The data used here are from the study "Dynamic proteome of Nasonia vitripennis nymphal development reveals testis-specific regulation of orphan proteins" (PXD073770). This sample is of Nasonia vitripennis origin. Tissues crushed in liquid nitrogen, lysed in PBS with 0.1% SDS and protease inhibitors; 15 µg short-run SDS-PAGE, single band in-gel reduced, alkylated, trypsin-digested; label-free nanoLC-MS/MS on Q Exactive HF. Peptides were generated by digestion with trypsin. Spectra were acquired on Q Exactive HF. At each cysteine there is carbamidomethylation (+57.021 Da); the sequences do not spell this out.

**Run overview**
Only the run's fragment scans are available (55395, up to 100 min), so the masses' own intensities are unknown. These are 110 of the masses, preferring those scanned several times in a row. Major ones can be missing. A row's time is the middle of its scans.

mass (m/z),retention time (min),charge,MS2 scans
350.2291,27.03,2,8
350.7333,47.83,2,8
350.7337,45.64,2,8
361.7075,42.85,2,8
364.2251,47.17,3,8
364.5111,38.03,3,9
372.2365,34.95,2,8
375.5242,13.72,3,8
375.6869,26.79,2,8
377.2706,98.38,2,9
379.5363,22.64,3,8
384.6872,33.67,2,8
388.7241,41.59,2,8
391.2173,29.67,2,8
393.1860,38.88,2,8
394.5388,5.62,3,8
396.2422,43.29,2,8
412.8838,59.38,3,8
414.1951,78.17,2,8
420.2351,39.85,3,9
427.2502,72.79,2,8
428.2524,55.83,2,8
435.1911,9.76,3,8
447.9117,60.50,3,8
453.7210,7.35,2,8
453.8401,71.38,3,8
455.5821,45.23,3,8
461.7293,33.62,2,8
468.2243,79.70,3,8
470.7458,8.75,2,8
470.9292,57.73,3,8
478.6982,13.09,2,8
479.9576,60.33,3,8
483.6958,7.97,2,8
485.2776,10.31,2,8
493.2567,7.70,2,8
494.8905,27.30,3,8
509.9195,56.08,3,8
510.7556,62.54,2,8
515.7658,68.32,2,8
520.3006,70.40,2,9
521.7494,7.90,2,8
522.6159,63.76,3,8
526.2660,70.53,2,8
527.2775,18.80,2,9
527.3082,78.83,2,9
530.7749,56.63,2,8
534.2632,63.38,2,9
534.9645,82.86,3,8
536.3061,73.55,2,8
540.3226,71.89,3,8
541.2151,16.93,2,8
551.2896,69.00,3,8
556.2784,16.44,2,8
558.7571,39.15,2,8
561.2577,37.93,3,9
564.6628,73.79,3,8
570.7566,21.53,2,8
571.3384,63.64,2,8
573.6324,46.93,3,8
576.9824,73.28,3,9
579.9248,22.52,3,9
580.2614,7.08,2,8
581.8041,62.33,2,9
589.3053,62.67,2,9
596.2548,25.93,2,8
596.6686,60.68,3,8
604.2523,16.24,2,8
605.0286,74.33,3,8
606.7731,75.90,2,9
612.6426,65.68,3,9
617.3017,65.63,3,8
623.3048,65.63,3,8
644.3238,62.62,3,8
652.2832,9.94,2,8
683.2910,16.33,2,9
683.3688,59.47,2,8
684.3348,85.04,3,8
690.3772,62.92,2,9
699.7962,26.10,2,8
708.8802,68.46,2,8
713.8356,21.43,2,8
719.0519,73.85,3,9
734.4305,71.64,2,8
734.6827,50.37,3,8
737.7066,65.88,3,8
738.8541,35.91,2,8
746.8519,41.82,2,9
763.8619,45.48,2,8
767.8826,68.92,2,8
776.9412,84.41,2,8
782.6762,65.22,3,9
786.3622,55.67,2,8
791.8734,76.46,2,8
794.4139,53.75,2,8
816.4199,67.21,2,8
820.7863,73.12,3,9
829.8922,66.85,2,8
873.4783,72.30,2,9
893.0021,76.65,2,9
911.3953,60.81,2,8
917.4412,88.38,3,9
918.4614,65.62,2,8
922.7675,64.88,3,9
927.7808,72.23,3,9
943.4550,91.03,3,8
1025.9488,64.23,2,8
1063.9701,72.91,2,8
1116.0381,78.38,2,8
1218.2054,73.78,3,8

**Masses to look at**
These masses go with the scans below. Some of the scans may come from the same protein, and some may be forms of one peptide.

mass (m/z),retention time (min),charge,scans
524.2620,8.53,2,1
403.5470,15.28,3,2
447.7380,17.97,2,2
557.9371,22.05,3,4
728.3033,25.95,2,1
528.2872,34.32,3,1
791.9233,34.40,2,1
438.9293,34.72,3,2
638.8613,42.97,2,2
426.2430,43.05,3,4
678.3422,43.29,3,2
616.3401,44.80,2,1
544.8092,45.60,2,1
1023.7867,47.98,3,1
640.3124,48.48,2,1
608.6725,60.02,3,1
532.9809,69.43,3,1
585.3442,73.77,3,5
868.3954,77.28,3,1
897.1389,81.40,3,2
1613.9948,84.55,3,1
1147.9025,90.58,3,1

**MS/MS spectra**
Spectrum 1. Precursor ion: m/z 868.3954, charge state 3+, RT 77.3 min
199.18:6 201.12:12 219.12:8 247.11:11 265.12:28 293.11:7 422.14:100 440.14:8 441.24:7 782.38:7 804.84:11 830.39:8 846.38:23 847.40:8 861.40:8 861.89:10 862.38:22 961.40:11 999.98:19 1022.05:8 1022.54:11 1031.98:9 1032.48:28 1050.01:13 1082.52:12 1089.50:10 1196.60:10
Best candidate: not identified

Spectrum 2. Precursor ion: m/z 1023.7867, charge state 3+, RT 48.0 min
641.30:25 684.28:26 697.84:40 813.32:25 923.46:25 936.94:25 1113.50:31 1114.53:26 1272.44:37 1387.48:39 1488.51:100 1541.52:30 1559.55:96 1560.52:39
Best candidate: no confident match

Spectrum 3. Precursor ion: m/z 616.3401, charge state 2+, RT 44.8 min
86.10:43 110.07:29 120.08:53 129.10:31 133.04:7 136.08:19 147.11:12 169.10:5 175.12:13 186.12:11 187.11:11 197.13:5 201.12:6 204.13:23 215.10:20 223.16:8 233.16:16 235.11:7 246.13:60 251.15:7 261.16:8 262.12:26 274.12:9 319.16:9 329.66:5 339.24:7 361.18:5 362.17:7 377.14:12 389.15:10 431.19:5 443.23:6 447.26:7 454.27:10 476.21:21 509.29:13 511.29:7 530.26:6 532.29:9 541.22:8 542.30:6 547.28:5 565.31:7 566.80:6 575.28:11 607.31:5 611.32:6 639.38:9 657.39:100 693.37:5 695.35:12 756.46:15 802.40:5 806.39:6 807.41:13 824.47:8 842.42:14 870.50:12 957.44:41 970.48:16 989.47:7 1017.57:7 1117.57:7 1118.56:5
Best candidate: VDFNVPLKDGK (99%)
From: Phosphoglycerate kinase (A0A7M7LML8)
Peaks accounted for: {"Imm-L/I": 86.10, "Imm-F": 120.08, "y1-H2O": 129.10, "y1": 147.11, "y2-H2O": 186.12, "a2": 187.11, "internal VP": 197.13, "y2": 204.13, "b2": 215.10, "internal FN": 262.12, "y3": 319.16, "internal PLK": 339.24, "internal FNV": 361.18, "b3": 362.17, "internal DFN": 377.14, "y4": 447.26, "internal PLKD": 454.27, "b4": 476.21, "y9 2+": 509.29, "internal PLKDG": 511.29, "a5": 547.28, "y10 2+": 566.80, "b5": 575.28, "y6-H2O": 639.38, "y6": 657.39, "y7": 756.46, "y8": 870.50, "y9": 1017.57}
Further peaks fit a co-eluting peptide: CIDFYTQQR (2+), giving y1 175.12, b2 274.12, b3 389.15, y4 532.29, y5 695.35, y6 842.42, y7 957.44

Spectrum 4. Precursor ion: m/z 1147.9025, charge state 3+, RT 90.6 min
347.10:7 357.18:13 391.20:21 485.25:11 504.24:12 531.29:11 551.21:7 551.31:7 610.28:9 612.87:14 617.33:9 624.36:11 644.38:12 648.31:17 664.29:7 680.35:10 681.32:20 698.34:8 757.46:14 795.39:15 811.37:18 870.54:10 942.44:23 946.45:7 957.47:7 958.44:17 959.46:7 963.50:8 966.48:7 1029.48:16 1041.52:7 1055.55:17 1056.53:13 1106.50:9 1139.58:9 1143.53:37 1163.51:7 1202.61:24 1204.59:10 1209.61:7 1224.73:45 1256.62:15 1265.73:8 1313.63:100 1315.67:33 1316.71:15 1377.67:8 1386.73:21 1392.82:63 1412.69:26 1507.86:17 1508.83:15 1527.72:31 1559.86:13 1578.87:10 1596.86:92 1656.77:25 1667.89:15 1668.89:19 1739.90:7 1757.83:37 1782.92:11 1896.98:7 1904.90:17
Best candidate: DIQFLDDCVGPAVEAACADPAPGSIILLENLR at M+2 (90%)
From: Phosphoglycerate kinase (A0A7M7LML8)
Peaks accounted for: {"internal CAD": 347.10, "b3": 357.18, "b4": 504.24, "y4": 531.29, "y11 2+": 612.87, "b5": 617.33, "y5": 644.38, "y6": 757.46, "y7": 870.54, "b9": 1106.50, "b10": 1163.51, "y11": 1224.73, "y13": 1392.82, "y14": 1507.86, "y15": 1578.87}

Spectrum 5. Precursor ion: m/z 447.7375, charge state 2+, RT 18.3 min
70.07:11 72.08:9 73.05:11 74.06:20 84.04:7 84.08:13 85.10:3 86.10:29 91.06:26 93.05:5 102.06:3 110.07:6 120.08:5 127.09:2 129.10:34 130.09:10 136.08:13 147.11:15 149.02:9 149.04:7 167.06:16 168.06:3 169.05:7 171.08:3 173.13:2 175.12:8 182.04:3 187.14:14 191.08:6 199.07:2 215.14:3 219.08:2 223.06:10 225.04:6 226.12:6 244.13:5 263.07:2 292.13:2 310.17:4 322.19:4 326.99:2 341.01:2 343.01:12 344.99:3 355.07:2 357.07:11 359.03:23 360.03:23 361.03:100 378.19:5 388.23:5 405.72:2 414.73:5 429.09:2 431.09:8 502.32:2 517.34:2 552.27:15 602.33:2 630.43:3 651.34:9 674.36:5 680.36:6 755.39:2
Best candidate: DKVTEFR (90%)
From: Phosphoglycerate kinase (A0A7M7LML8)
Peaks accounted for: {"Imm-V": 72.08, "Imm-T": 74.06, "Imm-E-H2O": 84.04, "Imm-K-NH3": 84.08, "Imm-E": 102.06, "Imm-F": 120.08, "y1": 175.12, "b2-H2O": 226.12, "b2": 244.13, "y2": 322.19, "y4": 552.27, "y5": 651.34}

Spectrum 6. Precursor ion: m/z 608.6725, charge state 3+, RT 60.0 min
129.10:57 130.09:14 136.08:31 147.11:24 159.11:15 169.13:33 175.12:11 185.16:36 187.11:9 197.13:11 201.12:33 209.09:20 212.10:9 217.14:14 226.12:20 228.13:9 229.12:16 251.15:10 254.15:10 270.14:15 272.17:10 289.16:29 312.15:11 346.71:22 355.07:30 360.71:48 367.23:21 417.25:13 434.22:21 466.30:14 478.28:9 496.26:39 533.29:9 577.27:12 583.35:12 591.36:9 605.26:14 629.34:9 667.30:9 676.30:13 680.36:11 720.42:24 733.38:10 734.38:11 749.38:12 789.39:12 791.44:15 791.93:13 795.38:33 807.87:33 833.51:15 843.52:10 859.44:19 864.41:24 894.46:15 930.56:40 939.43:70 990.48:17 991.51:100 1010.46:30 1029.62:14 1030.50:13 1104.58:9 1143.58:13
Best candidate: NKVQIHLPVDFVTADK (99%)
From: Phosphoglycerate kinase (A0A7M7LML8)
Peaks accounted for: {"y1-H2O": 129.10, "y1-NH3": 130.09, "y1": 147.11, "b2-NH3": 226.12, "internal PVD": 312.15, "b6 2+": 360.71, "b7 2+": 417.25, "y4": 434.22, "internal VQIH": 478.28, "y9 2+": 496.26, "y5": 533.29, "b5": 583.35, "y6": 680.36, "b6": 720.42, "y13-NH3 2+": 733.38, "y14 2+": 791.44, "y7": 795.38, "b7": 833.51, "y8": 894.46, "b8": 930.56, "y9": 991.51, "b9": 1029.62, "y10": 1104.58}

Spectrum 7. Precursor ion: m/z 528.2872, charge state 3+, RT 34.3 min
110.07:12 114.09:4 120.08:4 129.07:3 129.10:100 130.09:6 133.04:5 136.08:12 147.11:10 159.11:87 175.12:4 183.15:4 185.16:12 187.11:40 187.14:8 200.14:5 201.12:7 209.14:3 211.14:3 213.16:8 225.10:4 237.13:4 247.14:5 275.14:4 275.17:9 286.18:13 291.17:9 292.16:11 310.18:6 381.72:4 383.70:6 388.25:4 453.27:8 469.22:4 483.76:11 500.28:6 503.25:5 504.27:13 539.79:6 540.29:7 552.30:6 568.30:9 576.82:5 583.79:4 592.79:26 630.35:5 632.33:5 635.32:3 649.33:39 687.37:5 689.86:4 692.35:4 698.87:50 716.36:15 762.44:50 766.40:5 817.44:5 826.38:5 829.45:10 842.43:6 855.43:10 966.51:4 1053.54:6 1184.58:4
Best candidate: SVVLMSHLGRPDGSK (90%)
From: Phosphoglycerate kinase (A0A7M7LML8)
Peaks accounted for: {"Imm-H": 110.07, "y1-H2O": 129.10, "y1-NH3": 130.09, "y1": 147.11, "a2": 159.11, "internal VL-CO": 185.16, "b2": 187.11, "internal VL": 213.16, "internal SH": 225.10, "b3": 286.18, "y3": 291.17, "internal LMSH": 469.22, "y9 2+": 483.76, "y5": 503.25, "y11-H2O 2+": 583.79, "y11 2+": 592.79, "y12 2+": 649.33, "y13-H2O 2+": 689.86, "y13 2+": 698.87, "y7": 716.36, "y8": 829.45, "y9": 966.51, "y10": 1053.54, "y11": 1184.58}

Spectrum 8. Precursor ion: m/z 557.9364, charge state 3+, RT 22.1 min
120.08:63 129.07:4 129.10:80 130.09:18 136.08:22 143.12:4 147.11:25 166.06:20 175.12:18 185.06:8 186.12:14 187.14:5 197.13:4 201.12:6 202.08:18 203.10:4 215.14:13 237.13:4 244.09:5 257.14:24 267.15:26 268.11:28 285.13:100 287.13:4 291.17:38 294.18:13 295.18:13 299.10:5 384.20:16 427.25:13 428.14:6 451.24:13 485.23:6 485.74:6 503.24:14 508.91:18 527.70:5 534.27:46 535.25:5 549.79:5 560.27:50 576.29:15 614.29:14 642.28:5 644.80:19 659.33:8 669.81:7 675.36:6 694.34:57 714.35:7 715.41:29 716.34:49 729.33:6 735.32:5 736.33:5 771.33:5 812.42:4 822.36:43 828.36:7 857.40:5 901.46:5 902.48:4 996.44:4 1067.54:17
Best candidate: FHVEEEGKGVGPDGSK (99%)
From: Phosphoglycerate kinase (A0A7M7LML8)
Peaks accounted for: {"Imm-F": 120.08, "y1-H2O": 129.10, "y1-NH3": 130.09, "y1": 147.11, "internal GK": 186.12, "internal HV": 237.13, "a2": 257.14, "b2": 285.13, "y3": 291.17, "b3": 384.20, "y10 2+": 451.24, "y5-H2O": 485.23, "y5": 503.24, "y15 3+": 508.91, "y6": 560.27, "b11-H2O 2+": 576.29, "a5": 614.29, "b5": 642.28, "y13 2+": 644.80, "y7": 659.33, "y14 2+": 694.34, "b6": 771.33, "b7": 828.36, "y10": 901.46, "b9-NH3": 996.44}

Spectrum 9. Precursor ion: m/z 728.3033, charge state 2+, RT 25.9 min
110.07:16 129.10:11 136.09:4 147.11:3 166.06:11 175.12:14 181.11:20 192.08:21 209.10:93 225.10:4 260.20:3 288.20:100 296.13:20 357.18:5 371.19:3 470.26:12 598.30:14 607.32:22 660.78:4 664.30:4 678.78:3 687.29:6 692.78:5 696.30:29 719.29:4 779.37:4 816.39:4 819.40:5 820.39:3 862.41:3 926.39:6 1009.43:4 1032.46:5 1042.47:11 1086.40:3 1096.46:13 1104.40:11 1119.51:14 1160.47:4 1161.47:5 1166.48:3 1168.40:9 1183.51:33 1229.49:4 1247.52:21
Best candidate: AHSSM(+15.99)M(+15.99)GDGFDIR (99%)
From: Phosphoglycerate kinase (A0A7M7LML8)
Peaks accounted for: {"Imm-H": 110.07, "y1": 175.12, "a2": 181.11, "b2": 209.10, "internal HS": 225.10, "y2": 288.20, "b3": 296.13, "y5": 607.32, "y12 2+": 692.78, "precursor-CH4SO 2+": 696.30, "precursor-H2O 2+": 719.29, "y7": 779.37, "y8-CH4SO": 862.41, "y8": 926.39, "y9-CH4SO": 1009.43, "y10-CH4SO": 1096.46, "b11-CH4SO": 1104.40, "y10": 1160.47, "y10 isotope": 1161.47, "b11": 1168.40, "y11-CH4SO": 1183.51, "y11-H2O": 1229.49, "y11": 1247.52}

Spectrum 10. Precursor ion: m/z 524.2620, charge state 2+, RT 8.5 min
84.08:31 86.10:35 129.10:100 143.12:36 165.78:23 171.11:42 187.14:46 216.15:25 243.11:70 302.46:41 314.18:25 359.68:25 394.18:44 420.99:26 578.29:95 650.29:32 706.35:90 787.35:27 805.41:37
Best candidate: GGGAVQGASSTR (90%)
From: Protein THEM6 (100118428, A0A7M7G9A1)
Peaks accounted for: {"b4": 243.11, "y6": 578.29, "y7": 706.35, "y8": 805.41}

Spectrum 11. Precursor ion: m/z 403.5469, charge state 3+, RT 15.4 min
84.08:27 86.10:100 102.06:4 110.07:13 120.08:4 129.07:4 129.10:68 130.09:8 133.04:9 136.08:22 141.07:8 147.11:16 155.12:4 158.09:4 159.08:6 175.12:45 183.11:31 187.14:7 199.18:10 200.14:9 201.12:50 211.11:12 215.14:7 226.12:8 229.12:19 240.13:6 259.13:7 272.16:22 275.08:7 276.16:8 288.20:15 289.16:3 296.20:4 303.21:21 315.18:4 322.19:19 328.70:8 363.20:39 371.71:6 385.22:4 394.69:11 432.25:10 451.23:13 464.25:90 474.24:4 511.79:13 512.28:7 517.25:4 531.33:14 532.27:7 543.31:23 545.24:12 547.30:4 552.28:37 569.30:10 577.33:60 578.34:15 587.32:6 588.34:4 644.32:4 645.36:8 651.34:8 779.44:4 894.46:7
Compared with scan 5, the neutral mass is about 314.16 Da heavier. Recurring here: scan 5's y1, y2, y4 and y5.
Best candidate: ADKDKVTEFR (99%)
From: Phosphoglycerate kinase (A0A7M7LML8)
Peaks accounted for: {"Imm-K-NH3": 84.08, "Imm-E": 102.06, "Imm-F": 120.08, "y1-NH3": 158.09, "a2": 159.08, "y1": 175.12, "y3 2+": 226.12, "y2": 322.19, "y3": 451.23, "y8 2+": 511.79, "y4": 552.28, "y9 2+": 569.30, "y5": 651.34, "y6": 779.44, "y7": 894.46}

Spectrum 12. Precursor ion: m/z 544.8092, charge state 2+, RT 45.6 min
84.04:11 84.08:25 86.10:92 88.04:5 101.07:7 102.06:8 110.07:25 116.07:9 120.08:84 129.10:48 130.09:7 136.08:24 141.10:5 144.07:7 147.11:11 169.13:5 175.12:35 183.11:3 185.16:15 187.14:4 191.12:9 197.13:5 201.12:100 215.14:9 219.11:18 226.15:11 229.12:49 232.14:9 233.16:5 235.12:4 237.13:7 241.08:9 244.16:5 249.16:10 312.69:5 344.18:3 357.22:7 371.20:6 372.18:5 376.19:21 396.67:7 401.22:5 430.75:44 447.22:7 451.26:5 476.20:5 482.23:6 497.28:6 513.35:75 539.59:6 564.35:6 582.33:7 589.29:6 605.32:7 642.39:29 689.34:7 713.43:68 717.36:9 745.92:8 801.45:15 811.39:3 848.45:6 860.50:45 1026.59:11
Best candidate: DLFAEPIKR (99%)
From: Phosphoglycerate kinase (A0A7M7LML8)
Peaks accounted for: {"Imm-E-H2O": 84.04, "Imm-K-NH3": 84.08, "Imm-L/I": 86.10, "a1": 88.04, "Imm-E": 102.06, "Imm-F": 120.08, "y1": 175.12, "internal FA-CO": 191.12, "a2": 201.12, "internal FA": 219.11, "b2": 229.12, "y5-H2O 2+": 312.69, "y6 2+": 357.22, "b3": 376.19, "y7 2+": 430.75, "b4": 447.22, "y4": 513.35, "y5": 642.39, "y6": 713.43, "y7": 860.50}

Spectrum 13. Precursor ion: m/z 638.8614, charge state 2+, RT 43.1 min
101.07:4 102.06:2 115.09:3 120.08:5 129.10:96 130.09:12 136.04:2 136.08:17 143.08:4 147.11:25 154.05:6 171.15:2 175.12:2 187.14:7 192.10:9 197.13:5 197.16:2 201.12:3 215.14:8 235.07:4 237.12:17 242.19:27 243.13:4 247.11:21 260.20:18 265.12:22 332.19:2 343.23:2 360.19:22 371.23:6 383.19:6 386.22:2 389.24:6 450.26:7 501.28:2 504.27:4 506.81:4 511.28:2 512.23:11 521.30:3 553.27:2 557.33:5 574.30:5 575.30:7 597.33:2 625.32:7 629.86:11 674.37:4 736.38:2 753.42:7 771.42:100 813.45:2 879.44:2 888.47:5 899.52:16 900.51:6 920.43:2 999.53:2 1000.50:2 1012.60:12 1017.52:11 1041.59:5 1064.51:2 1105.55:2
Best candidate: YTLKPVADELK (99%)
From: Phosphoglycerate kinase (A0A7M7LML8)
Peaks accounted for: {"Imm-E": 102.06, "y1-H2O": 129.10, "y1-NH3": 130.09, "Imm-Y": 136.08, "y1": 147.11, "internal TL-CO": 187.14, "internal PV": 197.13, "internal TL": 215.14, "a2": 237.12, "y2-H2O": 242.19, "internal EL": 243.13, "b2-H2O": 247.11, "y2": 260.20, "b2": 265.12, "internal TLK": 343.23, "b3-H2O": 360.19, "y3-H2O": 371.23, "internal PVAD": 383.19, "y7 2+": 386.22, "y3": 389.24, "y8 2+": 450.26, "y4": 504.27, "y9 2+": 506.81, "internal PVADE": 512.23, "y10 2+": 557.33, "y5": 575.30, "internal PVADEL": 625.32, "precursor-H2O 2+": 629.86, "y6": 674.37, "y7-H2O": 753.42, "y7": 771.42, "b8": 888.47, "y8": 899.52, "b9-NH3": 1000.50, "y9": 1012.60, "b9": 1017.52}

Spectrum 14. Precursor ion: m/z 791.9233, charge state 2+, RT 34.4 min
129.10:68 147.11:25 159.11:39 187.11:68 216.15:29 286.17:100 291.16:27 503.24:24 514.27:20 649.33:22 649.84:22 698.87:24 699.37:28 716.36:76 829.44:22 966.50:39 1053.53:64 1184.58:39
The same neutral mass as scan 7, at another charge and at about the same time. Shared peaks include that scan's y5, y7, y8, y9, y10, y11, y12 2+ and y13 2+.
Best candidate: SVVLMSHLGRPDGSK (99%)
From: Phosphoglycerate kinase (A0A7M7LML8)
Peaks accounted for: {"y1-H2O": 129.10, "y1": 147.11, "a2": 159.11, "b2": 187.11, "b3": 286.17, "y3": 291.16, "y5": 503.24, "y12 2+": 649.33, "y12 2+ isotope": 649.84, "y13 2+": 698.87, "y13 2+ isotope": 699.37, "y7": 716.36, "y8": 829.44, "y9": 966.50, "y10": 1053.53, "y11": 1184.58}

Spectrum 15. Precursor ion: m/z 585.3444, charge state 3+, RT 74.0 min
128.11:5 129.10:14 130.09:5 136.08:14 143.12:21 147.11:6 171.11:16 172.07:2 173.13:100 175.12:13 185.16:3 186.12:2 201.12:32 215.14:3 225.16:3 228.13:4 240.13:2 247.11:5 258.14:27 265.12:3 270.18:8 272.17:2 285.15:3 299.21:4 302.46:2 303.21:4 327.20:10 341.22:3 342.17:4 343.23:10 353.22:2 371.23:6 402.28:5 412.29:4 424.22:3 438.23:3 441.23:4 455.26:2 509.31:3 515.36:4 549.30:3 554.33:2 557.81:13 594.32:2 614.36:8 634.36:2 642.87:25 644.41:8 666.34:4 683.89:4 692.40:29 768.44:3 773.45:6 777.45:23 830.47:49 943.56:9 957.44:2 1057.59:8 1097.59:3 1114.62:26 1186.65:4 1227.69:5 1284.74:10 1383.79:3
Best candidate: TVGIVGLGNIGEEIVKR (99%)
From: Glyoxylate reductase/hydroxypyruvate reductase (A0A7M6W5J7)
Peaks accounted for: {"internal GI-CO": 143.12, "internal GI": 171.11, "internal GN": 172.07, "a2": 173.13, "y1": 175.12, "b2": 201.12, "internal NI": 228.13, "b3-H2O": 240.13, "b3": 258.14, "internal VGI": 270.18, "internal LGN": 285.15, "y2": 303.21, "internal GIVG": 327.20, "internal GLGN": 342.17, "a4": 343.23, "b4-H2O": 353.22, "b4": 371.23, "y3": 402.28, "b6-H2O": 509.31, "y4": 515.36, "y10-NH3 2+": 549.30, "y10 2+": 557.81, "y11 2+": 614.36, "y12-NH3 2+": 634.36, "y12 2+": 642.87, "y5": 644.41, "y13-NH3 2+": 683.89, "y13 2+": 692.40, "y15-H2O 2+": 768.44, "y6": 773.45, "y15 2+": 777.45, "y7": 830.47, "y8": 943.56, "y9": 1057.59, "y10-NH3": 1097.59, "y10": 1114.62, "y11": 1227.69, "y12": 1284.74, "y13": 1383.79}

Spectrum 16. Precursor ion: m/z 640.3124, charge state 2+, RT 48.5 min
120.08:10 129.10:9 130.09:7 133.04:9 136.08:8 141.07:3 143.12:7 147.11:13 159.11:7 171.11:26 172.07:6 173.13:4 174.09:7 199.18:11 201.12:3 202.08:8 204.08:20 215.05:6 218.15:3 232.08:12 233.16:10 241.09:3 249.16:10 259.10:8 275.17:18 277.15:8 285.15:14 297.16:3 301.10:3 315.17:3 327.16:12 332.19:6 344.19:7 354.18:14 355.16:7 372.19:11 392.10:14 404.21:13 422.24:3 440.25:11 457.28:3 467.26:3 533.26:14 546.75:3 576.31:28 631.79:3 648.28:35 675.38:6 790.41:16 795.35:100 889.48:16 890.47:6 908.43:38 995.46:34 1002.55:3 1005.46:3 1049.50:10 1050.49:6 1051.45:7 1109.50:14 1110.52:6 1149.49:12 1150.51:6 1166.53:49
Best candidate: IGNSLFDEEGAK (99%)
From: Phosphoglycerate kinase (A0A7M7LML8)
Peaks accounted for: {"Imm-F": 120.08, "y1-H2O": 129.10, "y1-NH3": 130.09, "a2": 143.12, "y1": 147.11, "b2": 171.11, "internal GN": 172.07, "internal NS-CO": 174.09, "y2-NH3": 201.12, "internal NS": 202.08, "y2": 218.15, "internal GNS-H2O": 241.09, "internal GNS": 259.10, "y3": 275.17, "b3": 285.15, "internal NSL-H2O": 297.16, "internal NSL": 315.17, "a4": 344.19, "b4-H2O": 354.18, "b4-NH3": 355.16, "b4": 372.19, "y4": 404.21, "b5-H2O": 467.26, "y5": 533.26, "y10-NH3 2+": 546.75, "y6": 648.28, "y7": 795.35, "y8": 908.43, "y9": 995.46, "b9": 1005.46, "y10": 1109.50, "y11": 1166.53}
Further peaks fit a co-eluting peptide: CACVDVPFGGAK (2+), giving b2 232.08, y4 332.19, b3 392.10, y6 576.31, y7 675.38, y8 790.41, y9 889.48, y10 1049.50

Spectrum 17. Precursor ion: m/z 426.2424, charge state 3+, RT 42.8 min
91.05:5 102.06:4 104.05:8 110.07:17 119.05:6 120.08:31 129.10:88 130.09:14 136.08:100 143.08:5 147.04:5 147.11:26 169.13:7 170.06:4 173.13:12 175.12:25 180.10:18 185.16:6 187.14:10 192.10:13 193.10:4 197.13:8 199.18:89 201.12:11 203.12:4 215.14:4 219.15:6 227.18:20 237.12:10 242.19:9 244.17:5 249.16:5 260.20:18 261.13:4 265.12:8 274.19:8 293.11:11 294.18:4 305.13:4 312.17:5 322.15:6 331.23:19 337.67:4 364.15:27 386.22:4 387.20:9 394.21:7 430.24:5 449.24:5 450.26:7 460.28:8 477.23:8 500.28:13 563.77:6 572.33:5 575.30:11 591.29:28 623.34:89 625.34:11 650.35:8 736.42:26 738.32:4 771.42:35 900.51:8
Same neutral mass as scan 13, at another charge and at about the same time. The peaks in common include that scan's b2, y1, y2, y5, y7, y7 2+ and y8 2+.
Best candidate: YTLKPVADELK (98%)
From: Phosphoglycerate kinase (A0A7M7LML8)
Peaks accounted for: {"Imm-E": 102.06, "y1-H2O": 129.10, "y1-NH3": 130.09, "Imm-Y": 136.08, "y1": 147.11, "a2": 237.12, "y2-H2O": 242.19, "y2": 260.20, "b2": 265.12, "y7 2+": 386.22, "y8 2+": 450.26, "y5": 575.30, "y7": 771.42}

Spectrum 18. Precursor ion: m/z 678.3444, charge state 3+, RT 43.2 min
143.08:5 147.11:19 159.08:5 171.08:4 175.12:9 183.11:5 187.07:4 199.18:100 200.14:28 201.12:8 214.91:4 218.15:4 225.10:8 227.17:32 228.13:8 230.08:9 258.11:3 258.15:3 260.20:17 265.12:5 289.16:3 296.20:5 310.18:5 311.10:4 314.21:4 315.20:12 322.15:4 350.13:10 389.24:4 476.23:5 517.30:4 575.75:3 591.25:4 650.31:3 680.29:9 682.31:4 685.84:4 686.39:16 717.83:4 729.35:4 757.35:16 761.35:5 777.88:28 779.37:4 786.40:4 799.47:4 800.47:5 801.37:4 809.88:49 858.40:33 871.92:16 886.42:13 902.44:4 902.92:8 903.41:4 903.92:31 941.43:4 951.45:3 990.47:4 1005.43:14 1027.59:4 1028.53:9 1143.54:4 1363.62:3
Best candidate: IISTPSAGYDHM(+15.99)NIQEIK (90%)
From: Glyoxylate reductase/hydroxypyruvate reductase (A0A7M6W5J7)
Peaks accounted for: {"y1": 147.11, "internal SA": 159.08, "internal IS-H2O": 183.11, "a2": 199.18, "internal NI-CO": 200.14, "internal IS": 201.12, "b2": 227.17, "internal NI": 228.13, "y2": 260.20, "b3-H2O": 296.20, "b3": 314.21, "y3": 389.24, "y4": 517.30, "y12-CH4SO 2+": 685.84, "y12 2+": 717.83, "y13 2+": 761.35, "y14-CH4SO 2+": 777.88, "y14-NH3 2+": 801.37, "y14 2+": 809.88, "y16-CH4SO 2+": 871.92, "y16 2+": 903.92, "y17-H2O 2+": 951.45, "y8": 1028.53, "y9": 1143.54, "y11": 1363.62}

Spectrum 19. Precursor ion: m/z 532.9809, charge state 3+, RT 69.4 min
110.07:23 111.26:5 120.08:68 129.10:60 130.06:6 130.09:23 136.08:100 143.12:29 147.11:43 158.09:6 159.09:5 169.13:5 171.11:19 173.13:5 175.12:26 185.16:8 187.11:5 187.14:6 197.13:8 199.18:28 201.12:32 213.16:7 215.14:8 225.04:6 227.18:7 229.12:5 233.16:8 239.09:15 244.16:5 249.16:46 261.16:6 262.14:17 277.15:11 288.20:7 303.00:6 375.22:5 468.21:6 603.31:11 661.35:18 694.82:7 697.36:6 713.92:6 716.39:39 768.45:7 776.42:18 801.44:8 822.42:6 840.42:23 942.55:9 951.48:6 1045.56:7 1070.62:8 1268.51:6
Best candidate: VADKIQLINNLLDK (99%)
From: Phosphoglycerate kinase (A0A7M7LML8)
Peaks accounted for: {"y1-H2O": 129.10, "y1-NH3": 130.09, "a2": 143.12, "y1": 147.11, "b2": 171.11, "y2": 262.14, "y3": 375.22, "y12 2+": 713.92, "y6": 716.39, "b7": 768.45, "y8": 942.55, "y9": 1070.62}

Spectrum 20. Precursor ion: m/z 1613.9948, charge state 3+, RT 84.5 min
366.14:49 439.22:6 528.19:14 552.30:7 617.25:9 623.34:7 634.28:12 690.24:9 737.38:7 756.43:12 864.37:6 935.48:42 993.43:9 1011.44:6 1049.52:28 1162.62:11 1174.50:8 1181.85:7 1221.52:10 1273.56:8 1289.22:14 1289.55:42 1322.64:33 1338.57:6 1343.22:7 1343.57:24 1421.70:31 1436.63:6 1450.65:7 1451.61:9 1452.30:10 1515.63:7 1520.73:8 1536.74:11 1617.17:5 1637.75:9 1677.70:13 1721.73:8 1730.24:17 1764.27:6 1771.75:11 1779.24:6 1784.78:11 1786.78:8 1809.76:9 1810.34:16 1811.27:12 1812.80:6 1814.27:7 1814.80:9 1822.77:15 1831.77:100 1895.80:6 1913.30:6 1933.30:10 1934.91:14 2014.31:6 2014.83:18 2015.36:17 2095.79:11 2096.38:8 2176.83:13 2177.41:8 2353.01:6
Best candidate: no reliable match

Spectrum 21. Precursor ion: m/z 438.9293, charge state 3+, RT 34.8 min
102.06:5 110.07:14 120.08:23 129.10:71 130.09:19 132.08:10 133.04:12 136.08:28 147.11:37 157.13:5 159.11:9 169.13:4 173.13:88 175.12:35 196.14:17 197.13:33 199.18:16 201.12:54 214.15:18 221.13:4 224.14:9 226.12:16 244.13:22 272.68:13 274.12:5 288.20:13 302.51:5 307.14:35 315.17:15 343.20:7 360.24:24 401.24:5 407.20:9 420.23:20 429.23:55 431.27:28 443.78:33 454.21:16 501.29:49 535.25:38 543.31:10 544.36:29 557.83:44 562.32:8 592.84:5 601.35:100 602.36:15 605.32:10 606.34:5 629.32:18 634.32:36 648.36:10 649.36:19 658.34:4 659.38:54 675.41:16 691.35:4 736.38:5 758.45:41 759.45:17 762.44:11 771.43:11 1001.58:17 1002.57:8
Best candidate: LSIDKVDLAGKR (99%)
From: Phosphoglycerate kinase (A0A7M7LML8)
Peaks accounted for: {"a2": 173.13, "y1": 175.12, "b2": 201.12, "internal DK": 244.13, "y5 2+": 272.68, "y3-NH3": 343.20, "y3": 360.24, "a4": 401.24, "b4": 429.23, "y4": 431.27, "y8 2+": 443.78, "y9 2+": 501.29, "y5": 544.36, "y10 2+": 557.83, "b11-NH3 2+": 562.32, "y11-NH3 2+": 592.84, "y11 2+": 601.35, "y6": 659.38, "y7": 758.45, "b7": 771.43, "y9": 1001.58}

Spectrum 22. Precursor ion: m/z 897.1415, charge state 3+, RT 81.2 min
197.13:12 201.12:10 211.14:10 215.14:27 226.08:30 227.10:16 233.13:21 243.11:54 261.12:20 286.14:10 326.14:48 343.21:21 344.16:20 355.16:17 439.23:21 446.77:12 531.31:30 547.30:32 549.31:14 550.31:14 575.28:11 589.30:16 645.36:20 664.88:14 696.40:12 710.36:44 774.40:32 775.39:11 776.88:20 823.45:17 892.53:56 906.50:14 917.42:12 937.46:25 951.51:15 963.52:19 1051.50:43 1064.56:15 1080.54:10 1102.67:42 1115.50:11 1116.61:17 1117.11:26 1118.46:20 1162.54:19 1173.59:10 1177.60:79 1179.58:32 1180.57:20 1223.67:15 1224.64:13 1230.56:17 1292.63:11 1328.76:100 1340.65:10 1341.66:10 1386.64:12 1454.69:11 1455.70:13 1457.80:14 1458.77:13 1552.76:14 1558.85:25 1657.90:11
Best candidate: NQTIFAAGLDVTEPEPLPVGHELLK at M+1 (90%)
From: Glyoxylate reductase/hydroxypyruvate reductase (A0A7M6W5J7)
Peaks accounted for: {"b2-NH3": 226.08, "b2": 243.11, "internal GLD": 286.14, "b3-H2O": 326.14, "b3": 344.16, "b4-H2O": 439.23, "y8 2+": 446.77, "y12 2+": 664.88, "y6": 696.40, "y8": 892.53, "y18-NH3 2+": 963.52, "y10": 1102.67, "y21 2+": 1116.61, "y21 2+ isotope": 1117.11, "y23 2+": 1223.67, "y12": 1328.76, "y13": 1457.80, "y14": 1558.85, "y15": 1657.90}

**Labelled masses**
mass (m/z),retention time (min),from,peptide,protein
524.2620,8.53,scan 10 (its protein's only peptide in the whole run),GGGAVQGASSTR,Protein THEM6 (A0A7M7G9A1) (rests on one peptide)
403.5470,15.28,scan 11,ADKDKVTEFR,Phosphoglycerate kinase (A0A7M7LML8)
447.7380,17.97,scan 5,DKVTEFR,Phosphoglycerate kinase (A0A7M7LML8)
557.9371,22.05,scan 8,FHVEEEGKGVGPDGSK,Phosphoglycerate kinase (A0A7M7LML8)
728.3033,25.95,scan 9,AHSSM(+15.99)M(+15.99)GDGFDIR,Phosphoglycerate kinase (A0A7M7LML8)
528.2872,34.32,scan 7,SVVLMSHLGRPDGSK,Phosphoglycerate kinase (A0A7M7LML8)
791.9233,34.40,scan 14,SVVLMSHLGRPDGSK,Phosphoglycerate kinase (A0A7M7LML8)
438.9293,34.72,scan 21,LSIDKVDLAGKR,Phosphoglycerate kinase (A0A7M7LML8)
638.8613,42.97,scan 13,YTLKPVADELK,Phosphoglycerate kinase (A0A7M7LML8)
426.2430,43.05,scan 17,YTLKPVADELK,Phosphoglycerate kinase (A0A7M7LML8)
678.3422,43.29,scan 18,IISTPSAGYDHM(+15.99)NIQEIK,Glyoxylate reductase/hydroxypyruvate reductase (A0A7M6W5J7)
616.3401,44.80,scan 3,VDFNVPLKDGK,Phosphoglycerate kinase (A0A7M7LML8)
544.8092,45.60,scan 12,DLFAEPIKR,Phosphoglycerate kinase (A0A7M7LML8)
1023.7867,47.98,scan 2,not assigned,-
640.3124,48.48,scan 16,IGNSLFDEEGAK,Phosphoglycerate kinase (A0A7M7LML8)
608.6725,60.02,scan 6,NKVQIHLPVDFVTADK,Phosphoglycerate kinase (A0A7M7LML8)
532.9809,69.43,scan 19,VADKIQLINNLLDK,Phosphoglycerate kinase (A0A7M7LML8)
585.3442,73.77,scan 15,TVGIVGLGNIGEEIVKR,Glyoxylate reductase/hydroxypyruvate reductase (A0A7M6W5J7)
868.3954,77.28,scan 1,not assigned,-
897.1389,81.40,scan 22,NQTIFAAGLDVTEPEPLPVGHELLK at M+1,Glyoxylate reductase/hydroxypyruvate reductase (A0A7M6W5J7)
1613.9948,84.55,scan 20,not assigned,-
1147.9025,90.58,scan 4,DIQFLDDCVGPAVEAACADPAPGSIILLENLR at M+2,Phosphoglycerate kinase (A0A7M7LML8)

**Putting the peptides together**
- Scans 3, 4, 5, 6, 7, 8, 9, 11, 12, 13, 14, 16, 17, 19 and 21: 13 peptides of Phosphoglycerate kinase (A0A7M7LML8). These scans cover residues 59-70, 75-85, 109-123, 127-137, 143-190, 193-202, 223-235, 268-281, 304-315, 327-342 and 373-381 of its 468 residues.
- Scans 15, 18 and 22: 3 peptides of Glyoxylate reductase/hydroxypyruvate reductase (A0A7M6W5J7). These scans cover residues 71-88, 148-164 and 252-276 of its 318 residues.